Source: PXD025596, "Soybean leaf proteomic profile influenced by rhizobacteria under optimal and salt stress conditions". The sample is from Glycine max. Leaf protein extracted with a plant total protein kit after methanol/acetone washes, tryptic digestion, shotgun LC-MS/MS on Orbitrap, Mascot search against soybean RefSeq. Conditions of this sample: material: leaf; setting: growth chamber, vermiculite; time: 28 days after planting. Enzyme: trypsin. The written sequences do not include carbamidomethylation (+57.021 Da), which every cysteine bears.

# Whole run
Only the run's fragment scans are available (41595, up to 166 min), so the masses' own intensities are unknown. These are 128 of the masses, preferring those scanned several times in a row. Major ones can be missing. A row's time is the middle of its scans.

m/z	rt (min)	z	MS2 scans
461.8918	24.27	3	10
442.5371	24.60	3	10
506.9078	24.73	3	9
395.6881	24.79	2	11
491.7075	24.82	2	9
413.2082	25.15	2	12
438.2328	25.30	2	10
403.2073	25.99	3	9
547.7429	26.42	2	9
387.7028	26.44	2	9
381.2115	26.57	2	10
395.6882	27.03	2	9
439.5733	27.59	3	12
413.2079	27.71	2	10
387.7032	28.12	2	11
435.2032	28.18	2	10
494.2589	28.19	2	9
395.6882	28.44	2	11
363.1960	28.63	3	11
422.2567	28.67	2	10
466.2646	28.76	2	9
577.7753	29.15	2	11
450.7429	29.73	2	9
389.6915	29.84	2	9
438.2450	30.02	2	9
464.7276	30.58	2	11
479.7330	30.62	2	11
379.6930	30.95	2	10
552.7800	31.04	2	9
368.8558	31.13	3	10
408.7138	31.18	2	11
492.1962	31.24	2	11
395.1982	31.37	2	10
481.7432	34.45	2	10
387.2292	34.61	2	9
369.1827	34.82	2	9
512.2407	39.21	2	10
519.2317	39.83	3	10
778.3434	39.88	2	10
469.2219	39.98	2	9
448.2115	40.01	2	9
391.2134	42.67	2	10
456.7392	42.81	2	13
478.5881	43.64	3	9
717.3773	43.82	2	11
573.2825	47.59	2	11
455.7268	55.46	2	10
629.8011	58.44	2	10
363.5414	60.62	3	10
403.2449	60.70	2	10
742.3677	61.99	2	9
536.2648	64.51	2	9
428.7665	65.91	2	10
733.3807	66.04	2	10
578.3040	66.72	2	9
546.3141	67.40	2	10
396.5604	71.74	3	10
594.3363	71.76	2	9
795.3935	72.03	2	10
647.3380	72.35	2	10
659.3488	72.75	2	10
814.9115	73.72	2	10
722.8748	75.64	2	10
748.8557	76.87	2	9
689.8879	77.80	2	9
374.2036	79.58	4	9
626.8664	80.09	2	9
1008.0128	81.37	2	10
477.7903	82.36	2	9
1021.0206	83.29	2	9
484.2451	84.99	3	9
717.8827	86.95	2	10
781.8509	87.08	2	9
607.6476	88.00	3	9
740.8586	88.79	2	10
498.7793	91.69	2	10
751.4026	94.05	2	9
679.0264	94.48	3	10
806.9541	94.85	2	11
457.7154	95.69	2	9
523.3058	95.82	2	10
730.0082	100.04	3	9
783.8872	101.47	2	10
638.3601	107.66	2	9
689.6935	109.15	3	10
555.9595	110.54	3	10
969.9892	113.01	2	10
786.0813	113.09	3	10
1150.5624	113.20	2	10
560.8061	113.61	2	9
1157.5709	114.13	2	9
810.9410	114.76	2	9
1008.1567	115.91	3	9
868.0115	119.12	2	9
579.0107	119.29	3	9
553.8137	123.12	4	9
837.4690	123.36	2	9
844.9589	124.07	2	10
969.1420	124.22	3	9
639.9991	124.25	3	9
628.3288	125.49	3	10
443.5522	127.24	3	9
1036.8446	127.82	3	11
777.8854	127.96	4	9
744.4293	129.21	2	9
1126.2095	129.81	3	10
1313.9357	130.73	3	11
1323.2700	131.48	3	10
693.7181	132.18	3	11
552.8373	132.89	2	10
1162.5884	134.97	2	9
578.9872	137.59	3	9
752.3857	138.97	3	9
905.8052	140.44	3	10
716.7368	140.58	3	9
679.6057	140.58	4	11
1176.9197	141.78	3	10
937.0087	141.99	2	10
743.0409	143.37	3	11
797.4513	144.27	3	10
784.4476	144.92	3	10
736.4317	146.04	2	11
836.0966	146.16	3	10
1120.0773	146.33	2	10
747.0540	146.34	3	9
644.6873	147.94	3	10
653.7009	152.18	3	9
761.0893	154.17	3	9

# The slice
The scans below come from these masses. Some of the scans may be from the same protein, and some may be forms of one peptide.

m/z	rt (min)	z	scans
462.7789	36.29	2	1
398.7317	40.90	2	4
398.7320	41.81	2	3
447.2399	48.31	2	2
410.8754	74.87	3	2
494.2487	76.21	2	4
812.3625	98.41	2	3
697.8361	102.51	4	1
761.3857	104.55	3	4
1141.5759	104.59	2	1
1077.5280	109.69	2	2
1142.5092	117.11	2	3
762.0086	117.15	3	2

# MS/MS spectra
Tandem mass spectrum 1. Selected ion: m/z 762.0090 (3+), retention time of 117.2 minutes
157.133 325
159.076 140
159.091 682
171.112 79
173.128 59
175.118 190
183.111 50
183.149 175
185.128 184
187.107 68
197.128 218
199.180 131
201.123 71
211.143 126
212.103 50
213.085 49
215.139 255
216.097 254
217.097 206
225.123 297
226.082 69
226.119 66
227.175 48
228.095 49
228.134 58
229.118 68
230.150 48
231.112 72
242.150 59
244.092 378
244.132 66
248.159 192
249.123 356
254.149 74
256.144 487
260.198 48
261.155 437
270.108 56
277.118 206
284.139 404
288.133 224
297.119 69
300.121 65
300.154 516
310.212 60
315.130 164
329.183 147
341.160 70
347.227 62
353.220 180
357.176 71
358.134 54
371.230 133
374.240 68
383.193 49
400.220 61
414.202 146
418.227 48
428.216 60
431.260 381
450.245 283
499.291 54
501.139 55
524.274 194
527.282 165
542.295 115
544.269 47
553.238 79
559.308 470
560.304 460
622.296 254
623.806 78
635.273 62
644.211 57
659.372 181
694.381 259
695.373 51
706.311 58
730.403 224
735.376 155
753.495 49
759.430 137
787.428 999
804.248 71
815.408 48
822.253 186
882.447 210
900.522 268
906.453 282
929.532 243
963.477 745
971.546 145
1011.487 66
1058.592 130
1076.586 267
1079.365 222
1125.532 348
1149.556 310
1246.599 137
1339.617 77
First choice: DQGGCGSCWAFSAIGAVEGINK (0.99)
What each peak is:
immonium W 159.091
a_2 216.097
b_2-H2O 226.082
int(GAV) 228.134
int(AIG) 242.150
b_2 244.092
y_2-NH3 244.132
y_2 261.155
int(SAIG) 329.183
int(GAVE) 357.176
b_4 358.134
y_3 374.240
y_4 431.260
b_5-NH3 501.139
y_5-H2O 542.295
y_5 560.304
b_7-H2O 644.211
y_6 659.372
y_7 730.403
y_8 787.428
b_8-H2O 804.248
b_8 822.253
y_9 900.522
y_10 971.546
y_11 1058.592
b_10 1079.365
Looks chimeric with: AIDVNEFLGDFGAR, 2+, precursor 762.37. Ions: y_1 175.118, b_2 185.128, b_3 300.154, y_4 450.245, y_6 622.296, y_7 735.376, y_8 882.447, y_9 1011.487, y_10 1125.532, y_12 1339.617

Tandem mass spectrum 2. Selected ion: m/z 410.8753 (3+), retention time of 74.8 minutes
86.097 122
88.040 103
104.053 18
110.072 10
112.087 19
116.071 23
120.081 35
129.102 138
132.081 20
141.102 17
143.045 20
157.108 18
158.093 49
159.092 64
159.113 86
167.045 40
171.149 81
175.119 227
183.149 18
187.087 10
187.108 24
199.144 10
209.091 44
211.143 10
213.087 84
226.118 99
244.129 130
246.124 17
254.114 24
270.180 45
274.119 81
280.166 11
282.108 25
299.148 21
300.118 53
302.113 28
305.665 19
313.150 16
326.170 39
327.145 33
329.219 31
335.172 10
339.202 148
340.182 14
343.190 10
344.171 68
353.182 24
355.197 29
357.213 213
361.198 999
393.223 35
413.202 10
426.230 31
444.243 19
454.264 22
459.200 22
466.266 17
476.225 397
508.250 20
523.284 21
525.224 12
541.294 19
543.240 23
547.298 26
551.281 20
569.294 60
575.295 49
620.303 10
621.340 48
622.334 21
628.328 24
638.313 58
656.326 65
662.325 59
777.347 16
First choice: DKLPDSVDWR (0.99)
What each peak is:
immonium L/I 86.097
a_1 88.040
immonium R-NH3 112.087
y_1-H2O 157.108
y_1-NH3 158.093
immonium W 159.092
int(SV-CO) 159.113
y_1 175.119
int(LP-CO) 183.149
int(SV) 187.108
int(LP) 211.143
int(PD) 213.087
b_2-H2O 226.118
b_2 244.129
int(DW-CO) 274.119
int(PDS-H2O) 282.108
int(PDS) 300.118
int(DW) 302.113
int(LPD) 326.170
a_3 329.219
b_3-H2O 339.202
y_2-H2O 343.190
y_2-NH3 344.171
b_3 357.213
y_2 361.198
int(LPDS) 413.202
b_4 454.264
y_3-NH3 459.200
y_3 476.225
a_5 541.294
b_5-H2O 551.281
b_5 569.294
y_4 575.295
a_6 628.328
b_6-H2O 638.313
b_6 656.326
y_5 662.325
y_6 777.347

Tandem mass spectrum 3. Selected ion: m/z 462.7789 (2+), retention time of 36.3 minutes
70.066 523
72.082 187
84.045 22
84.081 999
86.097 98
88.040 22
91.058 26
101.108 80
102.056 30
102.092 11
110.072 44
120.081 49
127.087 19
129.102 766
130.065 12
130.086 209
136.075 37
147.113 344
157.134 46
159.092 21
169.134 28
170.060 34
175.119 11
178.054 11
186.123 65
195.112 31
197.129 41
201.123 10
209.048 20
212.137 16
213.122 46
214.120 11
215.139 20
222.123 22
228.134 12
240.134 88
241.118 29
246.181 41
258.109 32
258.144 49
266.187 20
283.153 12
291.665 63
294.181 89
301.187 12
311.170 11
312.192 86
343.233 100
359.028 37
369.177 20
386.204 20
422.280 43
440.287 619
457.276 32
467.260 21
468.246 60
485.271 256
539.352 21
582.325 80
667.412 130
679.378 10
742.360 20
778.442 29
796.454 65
First choice: KEGAVPPVK (0.99)
What each peak is:
immonium P 70.066
immonium V 72.082
immonium E-H2O 84.045
immonium K-NH3 84.081
a_1 101.108
immonium E 102.056
y_1-H2O 129.102
y_1-NH3 130.086
y_1 147.113
int(VP-CO) 169.134
int(PP) 195.112
int(VP) 197.129
int(GAV) 228.134
b_2-H2O 240.134
b_2-NH3 241.118
y_2 246.181
int(EGA) 258.109
b_2 258.144
b_6-NH3 2+ 283.153
b_6 2+ 291.665
int(VPP) 294.181
y_3 343.233
b_4-NH3 369.177
b_4 386.204
y_4 440.287
a_5 457.276
b_5-H2O 467.260
b_5-NH3 468.246
b_5 485.271
y_5 539.352
b_6 582.325
y_7 667.412
b_7 679.378
b_8 778.442
y_8 796.454

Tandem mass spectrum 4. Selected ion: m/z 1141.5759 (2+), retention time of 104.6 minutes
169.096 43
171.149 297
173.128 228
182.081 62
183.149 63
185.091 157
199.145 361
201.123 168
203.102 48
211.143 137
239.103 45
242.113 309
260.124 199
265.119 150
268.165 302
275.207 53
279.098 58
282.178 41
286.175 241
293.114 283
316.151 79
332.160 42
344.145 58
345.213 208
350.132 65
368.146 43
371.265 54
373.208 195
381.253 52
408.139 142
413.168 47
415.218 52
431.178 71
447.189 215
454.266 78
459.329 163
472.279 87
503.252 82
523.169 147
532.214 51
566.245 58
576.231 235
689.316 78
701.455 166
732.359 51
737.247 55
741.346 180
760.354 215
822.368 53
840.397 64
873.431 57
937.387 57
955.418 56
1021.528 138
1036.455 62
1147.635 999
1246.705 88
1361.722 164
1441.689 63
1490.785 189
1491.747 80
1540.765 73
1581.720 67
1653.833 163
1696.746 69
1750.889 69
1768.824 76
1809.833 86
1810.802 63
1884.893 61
First choice: VVSIDDYEDVPAYDELALKK (0.99)
What each peak is:
a_2 171.149
b_2 199.145
b_3-H2O 268.165
y_2 275.207
b_3 286.175
int(SID) 316.151
int(PAY) 332.160
int(IDD) 344.145
int(AYD) 350.132
y_3-NH3 371.265
b_4-H2O 381.253
int(DYE) 408.139
int(VSID) 415.218
int(SIDD) 431.178
int(PAYD) 447.189
y_4 459.329
int(DDYE) 523.169
int(PAYDE) 576.231
int(PAYDEL) 689.316
y_6 701.455
b_9 1036.455
y_10 1147.635
y_11 1246.705
y_12 1361.722
y_13 1490.785
y_14 1653.833

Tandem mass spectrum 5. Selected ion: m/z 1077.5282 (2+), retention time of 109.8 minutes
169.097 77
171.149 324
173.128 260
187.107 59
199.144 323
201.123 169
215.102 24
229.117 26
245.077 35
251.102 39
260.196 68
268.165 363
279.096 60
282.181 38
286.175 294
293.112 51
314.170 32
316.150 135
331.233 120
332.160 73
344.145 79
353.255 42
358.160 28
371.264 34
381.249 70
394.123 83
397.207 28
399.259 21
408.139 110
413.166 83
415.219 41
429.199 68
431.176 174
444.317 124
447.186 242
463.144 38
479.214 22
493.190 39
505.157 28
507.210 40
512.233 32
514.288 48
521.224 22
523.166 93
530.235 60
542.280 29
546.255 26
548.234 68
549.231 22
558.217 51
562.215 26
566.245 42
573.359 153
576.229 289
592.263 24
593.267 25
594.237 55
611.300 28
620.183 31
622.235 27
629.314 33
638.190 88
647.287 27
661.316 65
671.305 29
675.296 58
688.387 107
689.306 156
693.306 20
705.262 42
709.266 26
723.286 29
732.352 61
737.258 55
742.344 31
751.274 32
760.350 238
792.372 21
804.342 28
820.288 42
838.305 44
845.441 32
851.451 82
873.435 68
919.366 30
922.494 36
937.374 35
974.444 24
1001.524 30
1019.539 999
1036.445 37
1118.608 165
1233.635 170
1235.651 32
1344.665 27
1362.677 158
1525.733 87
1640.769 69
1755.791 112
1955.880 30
Against scan 4, this peptide measures about 128.10 Da lighter. Recurring here: scan 4's b_2, b_3 and b_9. Moved by the same mass: scan 4's y_4 to 331.233 (y_3 here), y_6 to 573.359 (y_5 here), y_10 to 1019.539 (y_9 here), y_11 to 1118.608 (y_10 here), y_12 to 1233.635 (y_11 here).
First choice: VVSIDDYEDVPAYDELALK (0.99)
What each peak is:
int(PA) 169.097
a_2 171.149
int(SI-CO) 173.128
int(VS) 187.107
b_2 199.144
int(SI) 201.123
int(DV) 215.102
int(ID) 229.117
int(ED) 245.077
int(DY-CO) 251.102
y_2 260.196
b_3-H2O 268.165
int(DY) 279.096
b_3 286.175
int(YE) 293.112
int(ELA) 314.170
int(SID) 316.150
y_3 331.233
int(PAY) 332.160
int(IDD) 344.145
int(DEL) 358.160
a_4 371.264
b_4-H2O 381.249
int(DDY) 394.123
b_4 399.259
int(DYE) 408.139
int(VSID) 415.219
int(DELA) 429.199
int(SIDD) 431.176
y_4 444.317
int(PAYD) 447.186
int(IDDY) 507.210
b_5 514.288
int(YDEL) 521.224
int(DDYE) 523.166
y_5 573.359
int(PAYDE) 576.229
b_6-H2O 611.300
b_6 629.314
y_6 688.387
b_7 792.372
y_7 851.451
y_8 922.494
y_9-H2O 1001.524
y_9 1019.539
b_9 1036.445
y_10 1118.608
y_11 1233.635
y_12-H2O 1344.665
y_12 1362.677
y_13 1525.733
y_14 1640.769
y_15 1755.791

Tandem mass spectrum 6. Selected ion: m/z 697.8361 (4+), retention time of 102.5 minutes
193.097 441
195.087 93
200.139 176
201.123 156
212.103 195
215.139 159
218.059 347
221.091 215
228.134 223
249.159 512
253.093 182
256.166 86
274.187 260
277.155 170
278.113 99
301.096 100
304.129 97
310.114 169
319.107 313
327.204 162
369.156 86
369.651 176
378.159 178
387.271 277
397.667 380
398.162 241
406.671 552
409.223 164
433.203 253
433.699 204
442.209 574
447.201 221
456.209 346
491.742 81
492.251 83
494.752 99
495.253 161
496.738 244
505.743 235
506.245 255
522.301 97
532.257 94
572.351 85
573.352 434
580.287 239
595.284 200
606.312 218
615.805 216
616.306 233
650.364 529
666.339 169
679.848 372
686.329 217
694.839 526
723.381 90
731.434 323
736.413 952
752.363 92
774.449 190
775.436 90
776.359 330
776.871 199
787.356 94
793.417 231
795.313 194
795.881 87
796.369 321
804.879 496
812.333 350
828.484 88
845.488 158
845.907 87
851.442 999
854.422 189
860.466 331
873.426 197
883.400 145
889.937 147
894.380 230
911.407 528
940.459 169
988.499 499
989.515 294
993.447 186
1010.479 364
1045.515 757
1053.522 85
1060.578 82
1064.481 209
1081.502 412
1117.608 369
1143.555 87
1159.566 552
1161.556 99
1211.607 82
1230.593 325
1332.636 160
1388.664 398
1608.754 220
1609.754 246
First choice: CGTALDHGVVAVGYGTANGHDYWIVR (0.99)
What each peak is:
int(GY-CO) 193.097
int(HG) 195.087
b_2 218.059
int(GY) 221.091
int(AVG) 228.134
int(DH) 253.093
int(GVV) 256.166
y_2 274.187
int(GYG) 278.113
b_3-H2O 301.096
int(DHG) 310.114
b_3 319.107
int(GVVA) 327.204
b_7-H2O 2+ 369.156
b_7 2+ 378.159
y_3 387.271
b_8-H2O 2+ 397.667
b_8 2+ 406.671
b_9-H2O 2+ 447.201
b_9 2+ 456.209
y_7 2+ 494.752
b_10-H2O 2+ 496.738
b_10 2+ 505.743
b_10 2+ isotope 506.245
b_11-H2O 2+ 532.257
y_4 573.352
y_9 2+ 580.287
y_10 2+ 615.805
y_10 2+ isotope 616.306
y_11 2+ 666.339
y_12-NH3 2+ 686.329
y_12 2+ 694.839
y_5 736.413
y_13 2+ 776.359
y_14-H2O 2+ 795.881
y_14-NH3 2+ 796.369
y_14 2+ 804.879
b_8 812.333
y_15-NH3 2+ 845.907
y_6 851.442
y_15 2+ 854.422
y_16 2+ 889.937
b_9 911.407
y_7 988.499
b_10 1010.479
y_8 1045.515
b_11 1081.502
y_21 2+ 1143.555
y_9 1159.566
y_10 1230.593
y_12 1388.664
y_14 1608.754
y_14 isotope 1609.754

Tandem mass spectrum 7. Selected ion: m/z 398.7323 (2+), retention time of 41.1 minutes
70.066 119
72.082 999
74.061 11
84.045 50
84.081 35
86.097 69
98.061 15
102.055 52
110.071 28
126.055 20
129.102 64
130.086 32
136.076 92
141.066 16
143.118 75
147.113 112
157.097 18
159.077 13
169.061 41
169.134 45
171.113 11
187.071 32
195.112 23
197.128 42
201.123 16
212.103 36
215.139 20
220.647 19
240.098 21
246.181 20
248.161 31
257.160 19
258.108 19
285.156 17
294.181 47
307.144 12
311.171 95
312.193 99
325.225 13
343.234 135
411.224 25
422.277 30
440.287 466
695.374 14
Against scan 3, the neutral mass is about 128.09 Da lighter. The peaks in common include that scan's y_1, y_2, y_3 and y_4. Shifted by that mass: that scan's b_4 to 258.108 (b_3 here).
First choice: EGAVPPVK (0.99)
What each peak is:
immonium P 70.066
immonium V 72.082
immonium E-H2O 84.045
immonium K-NH3 84.081
a_1 102.055
y_1-H2O 129.102
y_1-NH3 130.086
int(AV-CO) 143.118
y_1 147.113
a_2 159.077
b_2-H2O 169.061
int(VP-CO) 169.134
int(AV) 171.113
b_2 187.071
int(PP) 195.112
int(VP) 197.128
y_4 2+ 220.647
b_3-H2O 240.098
y_2 246.181
b_3 258.108
int(VPP) 294.181
y_3-H2O 325.225
y_3 343.234
y_4-H2O 422.277
y_4 440.287

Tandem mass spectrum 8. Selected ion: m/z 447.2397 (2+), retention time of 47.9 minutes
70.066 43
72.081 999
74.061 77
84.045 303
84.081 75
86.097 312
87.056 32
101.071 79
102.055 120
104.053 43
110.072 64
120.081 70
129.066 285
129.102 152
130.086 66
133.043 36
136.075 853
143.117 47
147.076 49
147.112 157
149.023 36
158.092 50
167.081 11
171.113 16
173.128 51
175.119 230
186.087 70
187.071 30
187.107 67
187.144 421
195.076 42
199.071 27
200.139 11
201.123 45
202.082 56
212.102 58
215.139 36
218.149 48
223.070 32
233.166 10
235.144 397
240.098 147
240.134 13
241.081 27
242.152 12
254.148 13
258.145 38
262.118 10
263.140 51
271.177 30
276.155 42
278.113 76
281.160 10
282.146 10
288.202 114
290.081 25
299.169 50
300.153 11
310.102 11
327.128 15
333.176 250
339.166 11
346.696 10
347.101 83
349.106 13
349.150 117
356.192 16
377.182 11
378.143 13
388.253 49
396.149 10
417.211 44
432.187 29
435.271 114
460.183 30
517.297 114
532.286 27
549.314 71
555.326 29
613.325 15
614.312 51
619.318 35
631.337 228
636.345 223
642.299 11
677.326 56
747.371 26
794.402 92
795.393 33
First choice: VYNALGEK (0.99)
What each peak is:
immonium V 72.081
immonium E-H2O 84.045
immonium K-NH3 84.081
immonium L/I 86.097
immonium N 87.056
immonium E 102.055
y_1-H2O 129.102
y_1-NH3 130.086
immonium Y 136.075
int(LG-CO) 143.117
y_1 147.112
int(NA-CO) 158.092
int(LG) 171.113
int(NA) 186.087
int(GE) 187.071
a_2 235.144
int(ALG) 242.152
y_2-H2O 258.145
b_2 263.140
y_2 276.155
int(YN) 278.113
int(LGE-H2O) 282.146
int(NAL) 299.169
int(LGE) 300.153
y_3 333.176
int(YNA) 349.150
int(NALG) 356.192
b_3 377.182
y_5 517.297
y_6-H2O 613.325
y_6-NH3 614.312
y_6 631.337
b_7 747.371
y_7 794.402

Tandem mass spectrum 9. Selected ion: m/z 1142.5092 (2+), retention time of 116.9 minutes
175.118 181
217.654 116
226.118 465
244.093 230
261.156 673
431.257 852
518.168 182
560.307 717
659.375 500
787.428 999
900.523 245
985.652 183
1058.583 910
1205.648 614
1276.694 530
The same neutral mass as scan 1, at another charge and at about the same time. The peaks in common include scan 1's b_2, y_2, y_4, y_5, y_6, y_8, y_9 and y_11.
First choice: DQGGCGSCWAFSAIGAVEGINK (0.99)
What each peak is:
b_2 244.093
y_2 261.156
y_4 431.257
b_5 518.168
y_5 560.307
y_6 659.375
y_8 787.428
y_9 900.523
y_11 1058.583
y_12 1205.648
y_13 1276.694

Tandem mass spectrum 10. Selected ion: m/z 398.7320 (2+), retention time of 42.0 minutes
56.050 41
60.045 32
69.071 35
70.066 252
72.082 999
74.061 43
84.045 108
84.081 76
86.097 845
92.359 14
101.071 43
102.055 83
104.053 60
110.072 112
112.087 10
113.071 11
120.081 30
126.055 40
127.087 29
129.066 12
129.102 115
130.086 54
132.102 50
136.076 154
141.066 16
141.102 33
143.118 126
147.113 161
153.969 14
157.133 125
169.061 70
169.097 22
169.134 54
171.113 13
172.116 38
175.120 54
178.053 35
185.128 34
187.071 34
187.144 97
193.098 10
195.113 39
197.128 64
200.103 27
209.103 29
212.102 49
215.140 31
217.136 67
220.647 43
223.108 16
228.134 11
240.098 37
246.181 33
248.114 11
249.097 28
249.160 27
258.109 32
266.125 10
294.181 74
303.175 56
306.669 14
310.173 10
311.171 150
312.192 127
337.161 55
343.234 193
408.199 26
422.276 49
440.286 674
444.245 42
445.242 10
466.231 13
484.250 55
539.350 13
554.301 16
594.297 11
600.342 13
The same precursor as scan 7. Shared peaks include scan 7's b_2, b_3, y_1, y_2, y_3, y_4 and y_4 2+.
First choice: EGAVPPVK (0.99)
What each peak is:
immonium P 70.066
immonium V 72.082
immonium E-H2O 84.045
immonium K-NH3 84.081
int(GA-CO) 101.071
a_1 102.055
int(GA) 129.066
y_1-H2O 129.102
y_1-NH3 130.086
int(AV-CO) 143.118
y_1 147.113
b_2-H2O 169.061
int(VP-CO) 169.134
int(AV) 171.113
b_2 187.071
int(PP) 195.113
int(VP) 197.128
y_4 2+ 220.647
int(GAV) 228.134
b_3-H2O 240.098
y_2 246.181
b_3 258.109
int(VPP) 294.181
y_3 343.234
y_4-H2O 422.276
y_4 440.286
y_5 539.350

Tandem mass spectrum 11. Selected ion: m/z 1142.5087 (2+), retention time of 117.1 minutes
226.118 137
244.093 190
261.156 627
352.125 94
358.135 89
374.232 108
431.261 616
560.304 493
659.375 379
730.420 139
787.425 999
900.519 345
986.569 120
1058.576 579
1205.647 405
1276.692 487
The same precursor as scan 9 and at about the same time. Recurring here: that scan's y_4, y_5, y_6, y_8, y_9, y_11, y_12 and y_13.
First choice: DQGGCGSCWAFSAIGAVEGINK (0.99)
What each peak is:
b_2 244.093
y_2 261.156
b_4 358.135
y_3 374.232
y_4 431.261
y_5 560.304
y_6 659.375
y_7 730.420
y_8 787.425
y_9 900.519
y_11 1058.576
y_12 1205.647
y_13 1276.692

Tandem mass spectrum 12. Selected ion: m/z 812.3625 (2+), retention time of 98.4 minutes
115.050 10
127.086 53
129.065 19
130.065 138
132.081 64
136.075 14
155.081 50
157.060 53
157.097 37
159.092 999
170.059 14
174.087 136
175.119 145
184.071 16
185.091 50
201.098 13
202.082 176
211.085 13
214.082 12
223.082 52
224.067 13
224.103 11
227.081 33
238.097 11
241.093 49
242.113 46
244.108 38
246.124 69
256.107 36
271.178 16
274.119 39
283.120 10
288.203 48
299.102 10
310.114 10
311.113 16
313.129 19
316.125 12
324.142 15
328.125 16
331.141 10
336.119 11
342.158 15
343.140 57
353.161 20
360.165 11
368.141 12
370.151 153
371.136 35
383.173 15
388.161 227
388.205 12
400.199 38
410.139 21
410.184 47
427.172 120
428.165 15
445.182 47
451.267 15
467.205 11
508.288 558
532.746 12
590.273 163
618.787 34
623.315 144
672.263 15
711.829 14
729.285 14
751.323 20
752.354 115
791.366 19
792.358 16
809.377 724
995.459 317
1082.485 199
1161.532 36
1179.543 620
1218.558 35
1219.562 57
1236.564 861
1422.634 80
First choice: NSWGPSWGEDGYIR (0.99)
What each peak is:
int(GP-CO) 127.086
immonium Y 136.075
int(GP) 155.081
int(PS-CO) 157.097
immonium W 159.092
a_2 174.087
y_1 175.119
b_2-H2O 184.071
int(PS) 185.091
b_2 202.082
int(GPS-H2O) 224.103
int(GPS) 242.113
int(WG) 244.108
int(SW-CO) 246.124
int(SW-H2O) 256.107
y_2-NH3 271.178
int(SW) 274.119
y_2 288.203
int(SWG-H2O) 313.129
int(SWG) 331.141
int(DGY) 336.119
a_3 360.165
b_3-H2O 370.151
b_3-NH3 371.136
b_3 388.161
b_4-H2O 427.172
b_4 445.182
y_3 451.267
y_4 508.288
y_9-H2O 2+ 532.746
y_10 2+ 590.273
y_11 2+ 618.787
y_5 623.315
int(PSWGED) 672.263
y_12 2+ 711.829
y_6 752.354
y_7-H2O 791.366
y_7-NH3 792.358
y_7 809.377
y_8 995.459
y_9 1082.485
y_10-H2O 1161.532
y_10 1179.543
y_11-H2O 1218.558
y_11 1236.564
y_12 1422.634

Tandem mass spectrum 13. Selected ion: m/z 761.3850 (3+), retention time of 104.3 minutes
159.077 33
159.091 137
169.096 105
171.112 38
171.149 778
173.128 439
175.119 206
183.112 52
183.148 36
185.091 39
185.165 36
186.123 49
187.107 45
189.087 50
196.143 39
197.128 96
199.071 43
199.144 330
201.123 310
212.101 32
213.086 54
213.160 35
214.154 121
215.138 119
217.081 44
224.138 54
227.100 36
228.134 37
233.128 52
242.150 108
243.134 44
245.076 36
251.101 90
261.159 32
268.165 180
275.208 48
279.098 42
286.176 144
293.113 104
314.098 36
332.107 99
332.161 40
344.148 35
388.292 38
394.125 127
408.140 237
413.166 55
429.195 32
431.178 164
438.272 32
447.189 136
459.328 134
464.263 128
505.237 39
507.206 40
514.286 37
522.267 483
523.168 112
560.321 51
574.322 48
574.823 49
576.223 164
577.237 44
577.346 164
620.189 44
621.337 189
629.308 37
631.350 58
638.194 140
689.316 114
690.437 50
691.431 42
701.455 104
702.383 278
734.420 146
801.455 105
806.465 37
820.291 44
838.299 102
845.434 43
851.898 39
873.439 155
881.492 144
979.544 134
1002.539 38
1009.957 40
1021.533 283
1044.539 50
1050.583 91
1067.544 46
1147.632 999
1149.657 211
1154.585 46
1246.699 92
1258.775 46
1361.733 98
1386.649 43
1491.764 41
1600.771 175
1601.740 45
Same neutral mass as scan 4, at another charge and at about the same time. The peaks in common include scan 4's b_2, b_3, y_2, y_4, y_6, y_10, y_11 and y_12.
First choice: VVSIDDYEDVPAYDELALKK (0.99)
What each peak is:
a_2 171.149
b_2 199.144
b_3-H2O 268.165
y_2 275.208
b_3 286.176
int(PAY) 332.161
int(IDD) 344.148
y_3 388.292
int(DDY) 394.125
int(DYE) 408.140
int(DELA) 429.195
int(SIDD) 431.178
int(PAYD) 447.189
y_4 459.328
int(IDDY) 507.206
b_5 514.286
int(DDYE) 523.168
y_10 2+ 574.322
y_10 2+ isotope 574.823
b_6 629.308
int(PAYDEL) 689.316
y_6 701.455
y_8 979.544
y_9 1050.583
y_10 1147.632
y_11 1246.699
y_12 1361.733
Looks chimeric with: QLVASGKPDSFSGEFLVPSYR, 3+, precursor 762.06. Ions: y_1 175.119, b_2 242.150, y_4 522.267, y_5 621.337, y_6 734.420, y_7 881.492, y_9 1067.544, y_10 1154.585, y_14 1600.771

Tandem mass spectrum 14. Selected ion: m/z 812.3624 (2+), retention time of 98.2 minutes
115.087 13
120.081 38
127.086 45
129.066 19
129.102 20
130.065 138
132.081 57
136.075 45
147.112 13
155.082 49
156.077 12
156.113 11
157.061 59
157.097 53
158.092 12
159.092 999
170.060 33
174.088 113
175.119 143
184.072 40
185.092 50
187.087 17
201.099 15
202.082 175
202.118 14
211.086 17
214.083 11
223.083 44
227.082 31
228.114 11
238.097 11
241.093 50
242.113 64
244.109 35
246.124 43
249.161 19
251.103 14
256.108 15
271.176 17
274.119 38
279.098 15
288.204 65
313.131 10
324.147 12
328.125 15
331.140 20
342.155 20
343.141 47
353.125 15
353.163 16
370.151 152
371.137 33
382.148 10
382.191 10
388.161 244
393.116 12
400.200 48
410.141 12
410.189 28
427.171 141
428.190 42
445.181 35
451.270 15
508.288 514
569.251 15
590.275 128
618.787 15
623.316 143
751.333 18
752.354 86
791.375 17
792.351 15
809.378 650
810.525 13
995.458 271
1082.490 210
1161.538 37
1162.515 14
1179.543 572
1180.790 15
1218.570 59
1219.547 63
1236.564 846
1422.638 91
The same precursor as scan 12 and at about the same time. Shared peaks include scan 12's y_7, y_8, y_9, y_10, y_10 2+, y_11, y_11 2+ and y_12.
First choice: NSWGPSWGEDGYIR (0.99)
What each peak is:
int(GP-CO) 127.086
immonium Y 136.075
int(GP) 155.082
int(PS-CO) 157.097
y_1-NH3 158.092
immonium W 159.092
a_2 174.088
y_1 175.119
b_2-H2O 184.072
int(PS) 185.092
b_2 202.082
int(GPS) 242.113
int(WG) 244.109
int(SW-CO) 246.124
int(SW-H2O) 256.108
y_2-NH3 271.176
int(SW) 274.119
y_2 288.204
int(SWG-H2O) 313.131
int(SWG) 331.140
b_3-H2O 370.151
b_3-NH3 371.137
b_3 388.161
b_4-H2O 427.171
int(SWGP) 428.190
b_4 445.181
y_3 451.270
y_4 508.288
y_10 2+ 590.275
y_11 2+ 618.787
y_5 623.316
y_6 752.354
y_7-H2O 791.375
y_7-NH3 792.351
y_7 809.378
y_8 995.458
y_9 1082.490
y_10-H2O 1161.538
y_10-NH3 1162.515
y_10 1179.543
y_11-NH3 1219.547
y_11 1236.564
y_12 1422.638

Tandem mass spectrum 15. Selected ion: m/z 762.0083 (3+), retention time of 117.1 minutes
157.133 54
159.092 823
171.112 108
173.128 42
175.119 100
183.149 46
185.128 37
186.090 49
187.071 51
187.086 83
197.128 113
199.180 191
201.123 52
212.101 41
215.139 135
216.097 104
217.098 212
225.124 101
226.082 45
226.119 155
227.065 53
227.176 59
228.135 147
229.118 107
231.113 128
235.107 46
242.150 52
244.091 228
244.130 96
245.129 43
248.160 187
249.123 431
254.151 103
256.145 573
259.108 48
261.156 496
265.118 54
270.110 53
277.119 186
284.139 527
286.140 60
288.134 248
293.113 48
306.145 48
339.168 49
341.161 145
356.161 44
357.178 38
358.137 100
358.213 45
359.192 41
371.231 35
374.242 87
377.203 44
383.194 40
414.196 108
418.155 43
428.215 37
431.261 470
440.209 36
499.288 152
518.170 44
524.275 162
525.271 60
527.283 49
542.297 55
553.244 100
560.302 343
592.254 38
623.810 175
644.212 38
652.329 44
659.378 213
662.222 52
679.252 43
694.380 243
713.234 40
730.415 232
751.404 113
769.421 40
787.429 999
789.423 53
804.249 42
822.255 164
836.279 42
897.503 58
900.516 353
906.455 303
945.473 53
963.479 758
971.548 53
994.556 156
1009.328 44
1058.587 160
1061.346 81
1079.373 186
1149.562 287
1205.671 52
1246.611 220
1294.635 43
The same neutral mass as scan 11, in a different charge state and at about the same time. The peaks in common include that scan's y_4, y_5, y_6, y_7, y_8, y_9, y_11 and y_12.
First choice: DQGGCGSCWAFSAIGAVEGINK (0.99)
What each peak is:
immonium W 159.092
a_2 216.097
b_2-H2O 226.082
b_2-NH3 227.065
int(GAV) 228.135
int(AIG) 242.150
b_2 244.091
y_2-NH3 244.130
y_2 261.156
int(VEG) 286.140
int(AFS-H2O) 288.134
int(AFS) 306.145
int(GAVE) 357.178
b_4 358.137
y_3 374.242
int(CWA) 418.155
y_4 431.261
b_5 518.170
y_5-H2O 542.297
y_5 560.302
b_7-H2O 644.212
y_6 659.378
b_7 662.222
y_7 730.415
y_8-H2O 769.421
y_8 787.429
b_8-H2O 804.249
b_8 822.255
y_9 900.516
y_10 971.548
y_11 1058.587
b_10-H2O 1061.346
b_10 1079.373
y_12 1205.671

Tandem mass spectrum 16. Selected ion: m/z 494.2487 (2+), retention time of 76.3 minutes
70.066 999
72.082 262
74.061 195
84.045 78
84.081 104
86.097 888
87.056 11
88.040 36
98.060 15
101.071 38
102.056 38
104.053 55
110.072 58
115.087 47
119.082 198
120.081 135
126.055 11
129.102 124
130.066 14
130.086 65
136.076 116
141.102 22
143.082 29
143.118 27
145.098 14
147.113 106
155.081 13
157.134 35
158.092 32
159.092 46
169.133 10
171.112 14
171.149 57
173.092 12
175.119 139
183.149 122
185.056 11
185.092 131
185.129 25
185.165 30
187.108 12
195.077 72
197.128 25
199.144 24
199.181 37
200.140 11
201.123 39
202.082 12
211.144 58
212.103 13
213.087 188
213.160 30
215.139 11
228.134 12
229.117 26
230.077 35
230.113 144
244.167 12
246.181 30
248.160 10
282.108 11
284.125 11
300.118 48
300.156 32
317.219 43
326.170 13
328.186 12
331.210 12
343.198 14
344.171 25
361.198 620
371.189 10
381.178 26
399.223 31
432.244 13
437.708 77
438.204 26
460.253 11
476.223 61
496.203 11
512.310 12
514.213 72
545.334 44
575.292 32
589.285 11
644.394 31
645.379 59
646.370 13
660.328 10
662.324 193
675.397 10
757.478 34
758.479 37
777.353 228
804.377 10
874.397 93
Against scan 2, this peptide measures about 243.12 Da lighter. Recurring here: scan 2's y_1, y_2, y_3, y_4, y_5 and y_6. Moved by the same mass: scan 2's b_4 to 211.144 (b_2 here), b_5 to 326.170 (b_3 here).
First choice: LPDSVDWR (0.99)
What each peak is:
immonium P 70.066
immonium V 72.082
immonium L/I 86.097
immonium D 88.040
y_1-NH3 158.092
immonium W 159.092
y_1 175.119
a_2 183.149
int(PD-CO) 185.092
int(SV) 187.108
b_2 211.144
int(PD) 213.087
int(PDS-H2O) 282.108
int(PDS) 300.118
b_3 326.170
y_2-NH3 344.171
y_2 361.198
y_7 2+ 437.708
y_3 476.223
int(PDSVD) 514.213
y_4 575.292
y_5 662.324
y_6 777.353
y_7 874.397

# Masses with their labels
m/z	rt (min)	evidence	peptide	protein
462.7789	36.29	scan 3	KEGAVPPVK	Cysteine proteinase (I1MXL3)
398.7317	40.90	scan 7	EGAVPPVK	Cysteine proteinase (I1MXL3)
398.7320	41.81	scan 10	EGAVPPVK	Cysteine proteinase (I1MXL3)
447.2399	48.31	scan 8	VYNALGEK	Cysteine proteinase (I1MXL3)
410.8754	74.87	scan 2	DKLPDSVDWR	Cysteine proteinase (I1MXL3)
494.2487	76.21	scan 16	LPDSVDWR	Cysteine proteinase (I1MXL3)
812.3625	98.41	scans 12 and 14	NSWGPSWGEDGYIR	a variant or close relative of Cysteine proteinase (I1MXL3)
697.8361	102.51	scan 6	CGTALDHGVVAVGYGTANGHDYWIVR	a variant or close relative of Cysteine proteinase (I1MXL3)
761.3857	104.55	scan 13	VVSIDDYEDVPAYDELALKK	Cysteine proteinase (I1MXL3)
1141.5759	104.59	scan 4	VVSIDDYEDVPAYDELALKK	Cysteine proteinase (I1MXL3)
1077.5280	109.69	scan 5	VVSIDDYEDVPAYDELALK	Cysteine proteinase (I1MXL3)
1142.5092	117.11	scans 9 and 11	DQGGCGSCWAFSAIGAVEGINK	Cysteine proteinase (I1MXL3)
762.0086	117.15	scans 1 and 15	DQGGCGSCWAFSAIGAVEGINK	Cysteine proteinase (I1MXL3)

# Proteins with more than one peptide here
- Scans 1, 2, 3, 4, 5, 6, 7, 8, 9, 10, 11, 12, 13, 14, 15 and 16: 10 peptides of Cysteine proteinase (LOC100805702, I1MXL3) or of its close relatives.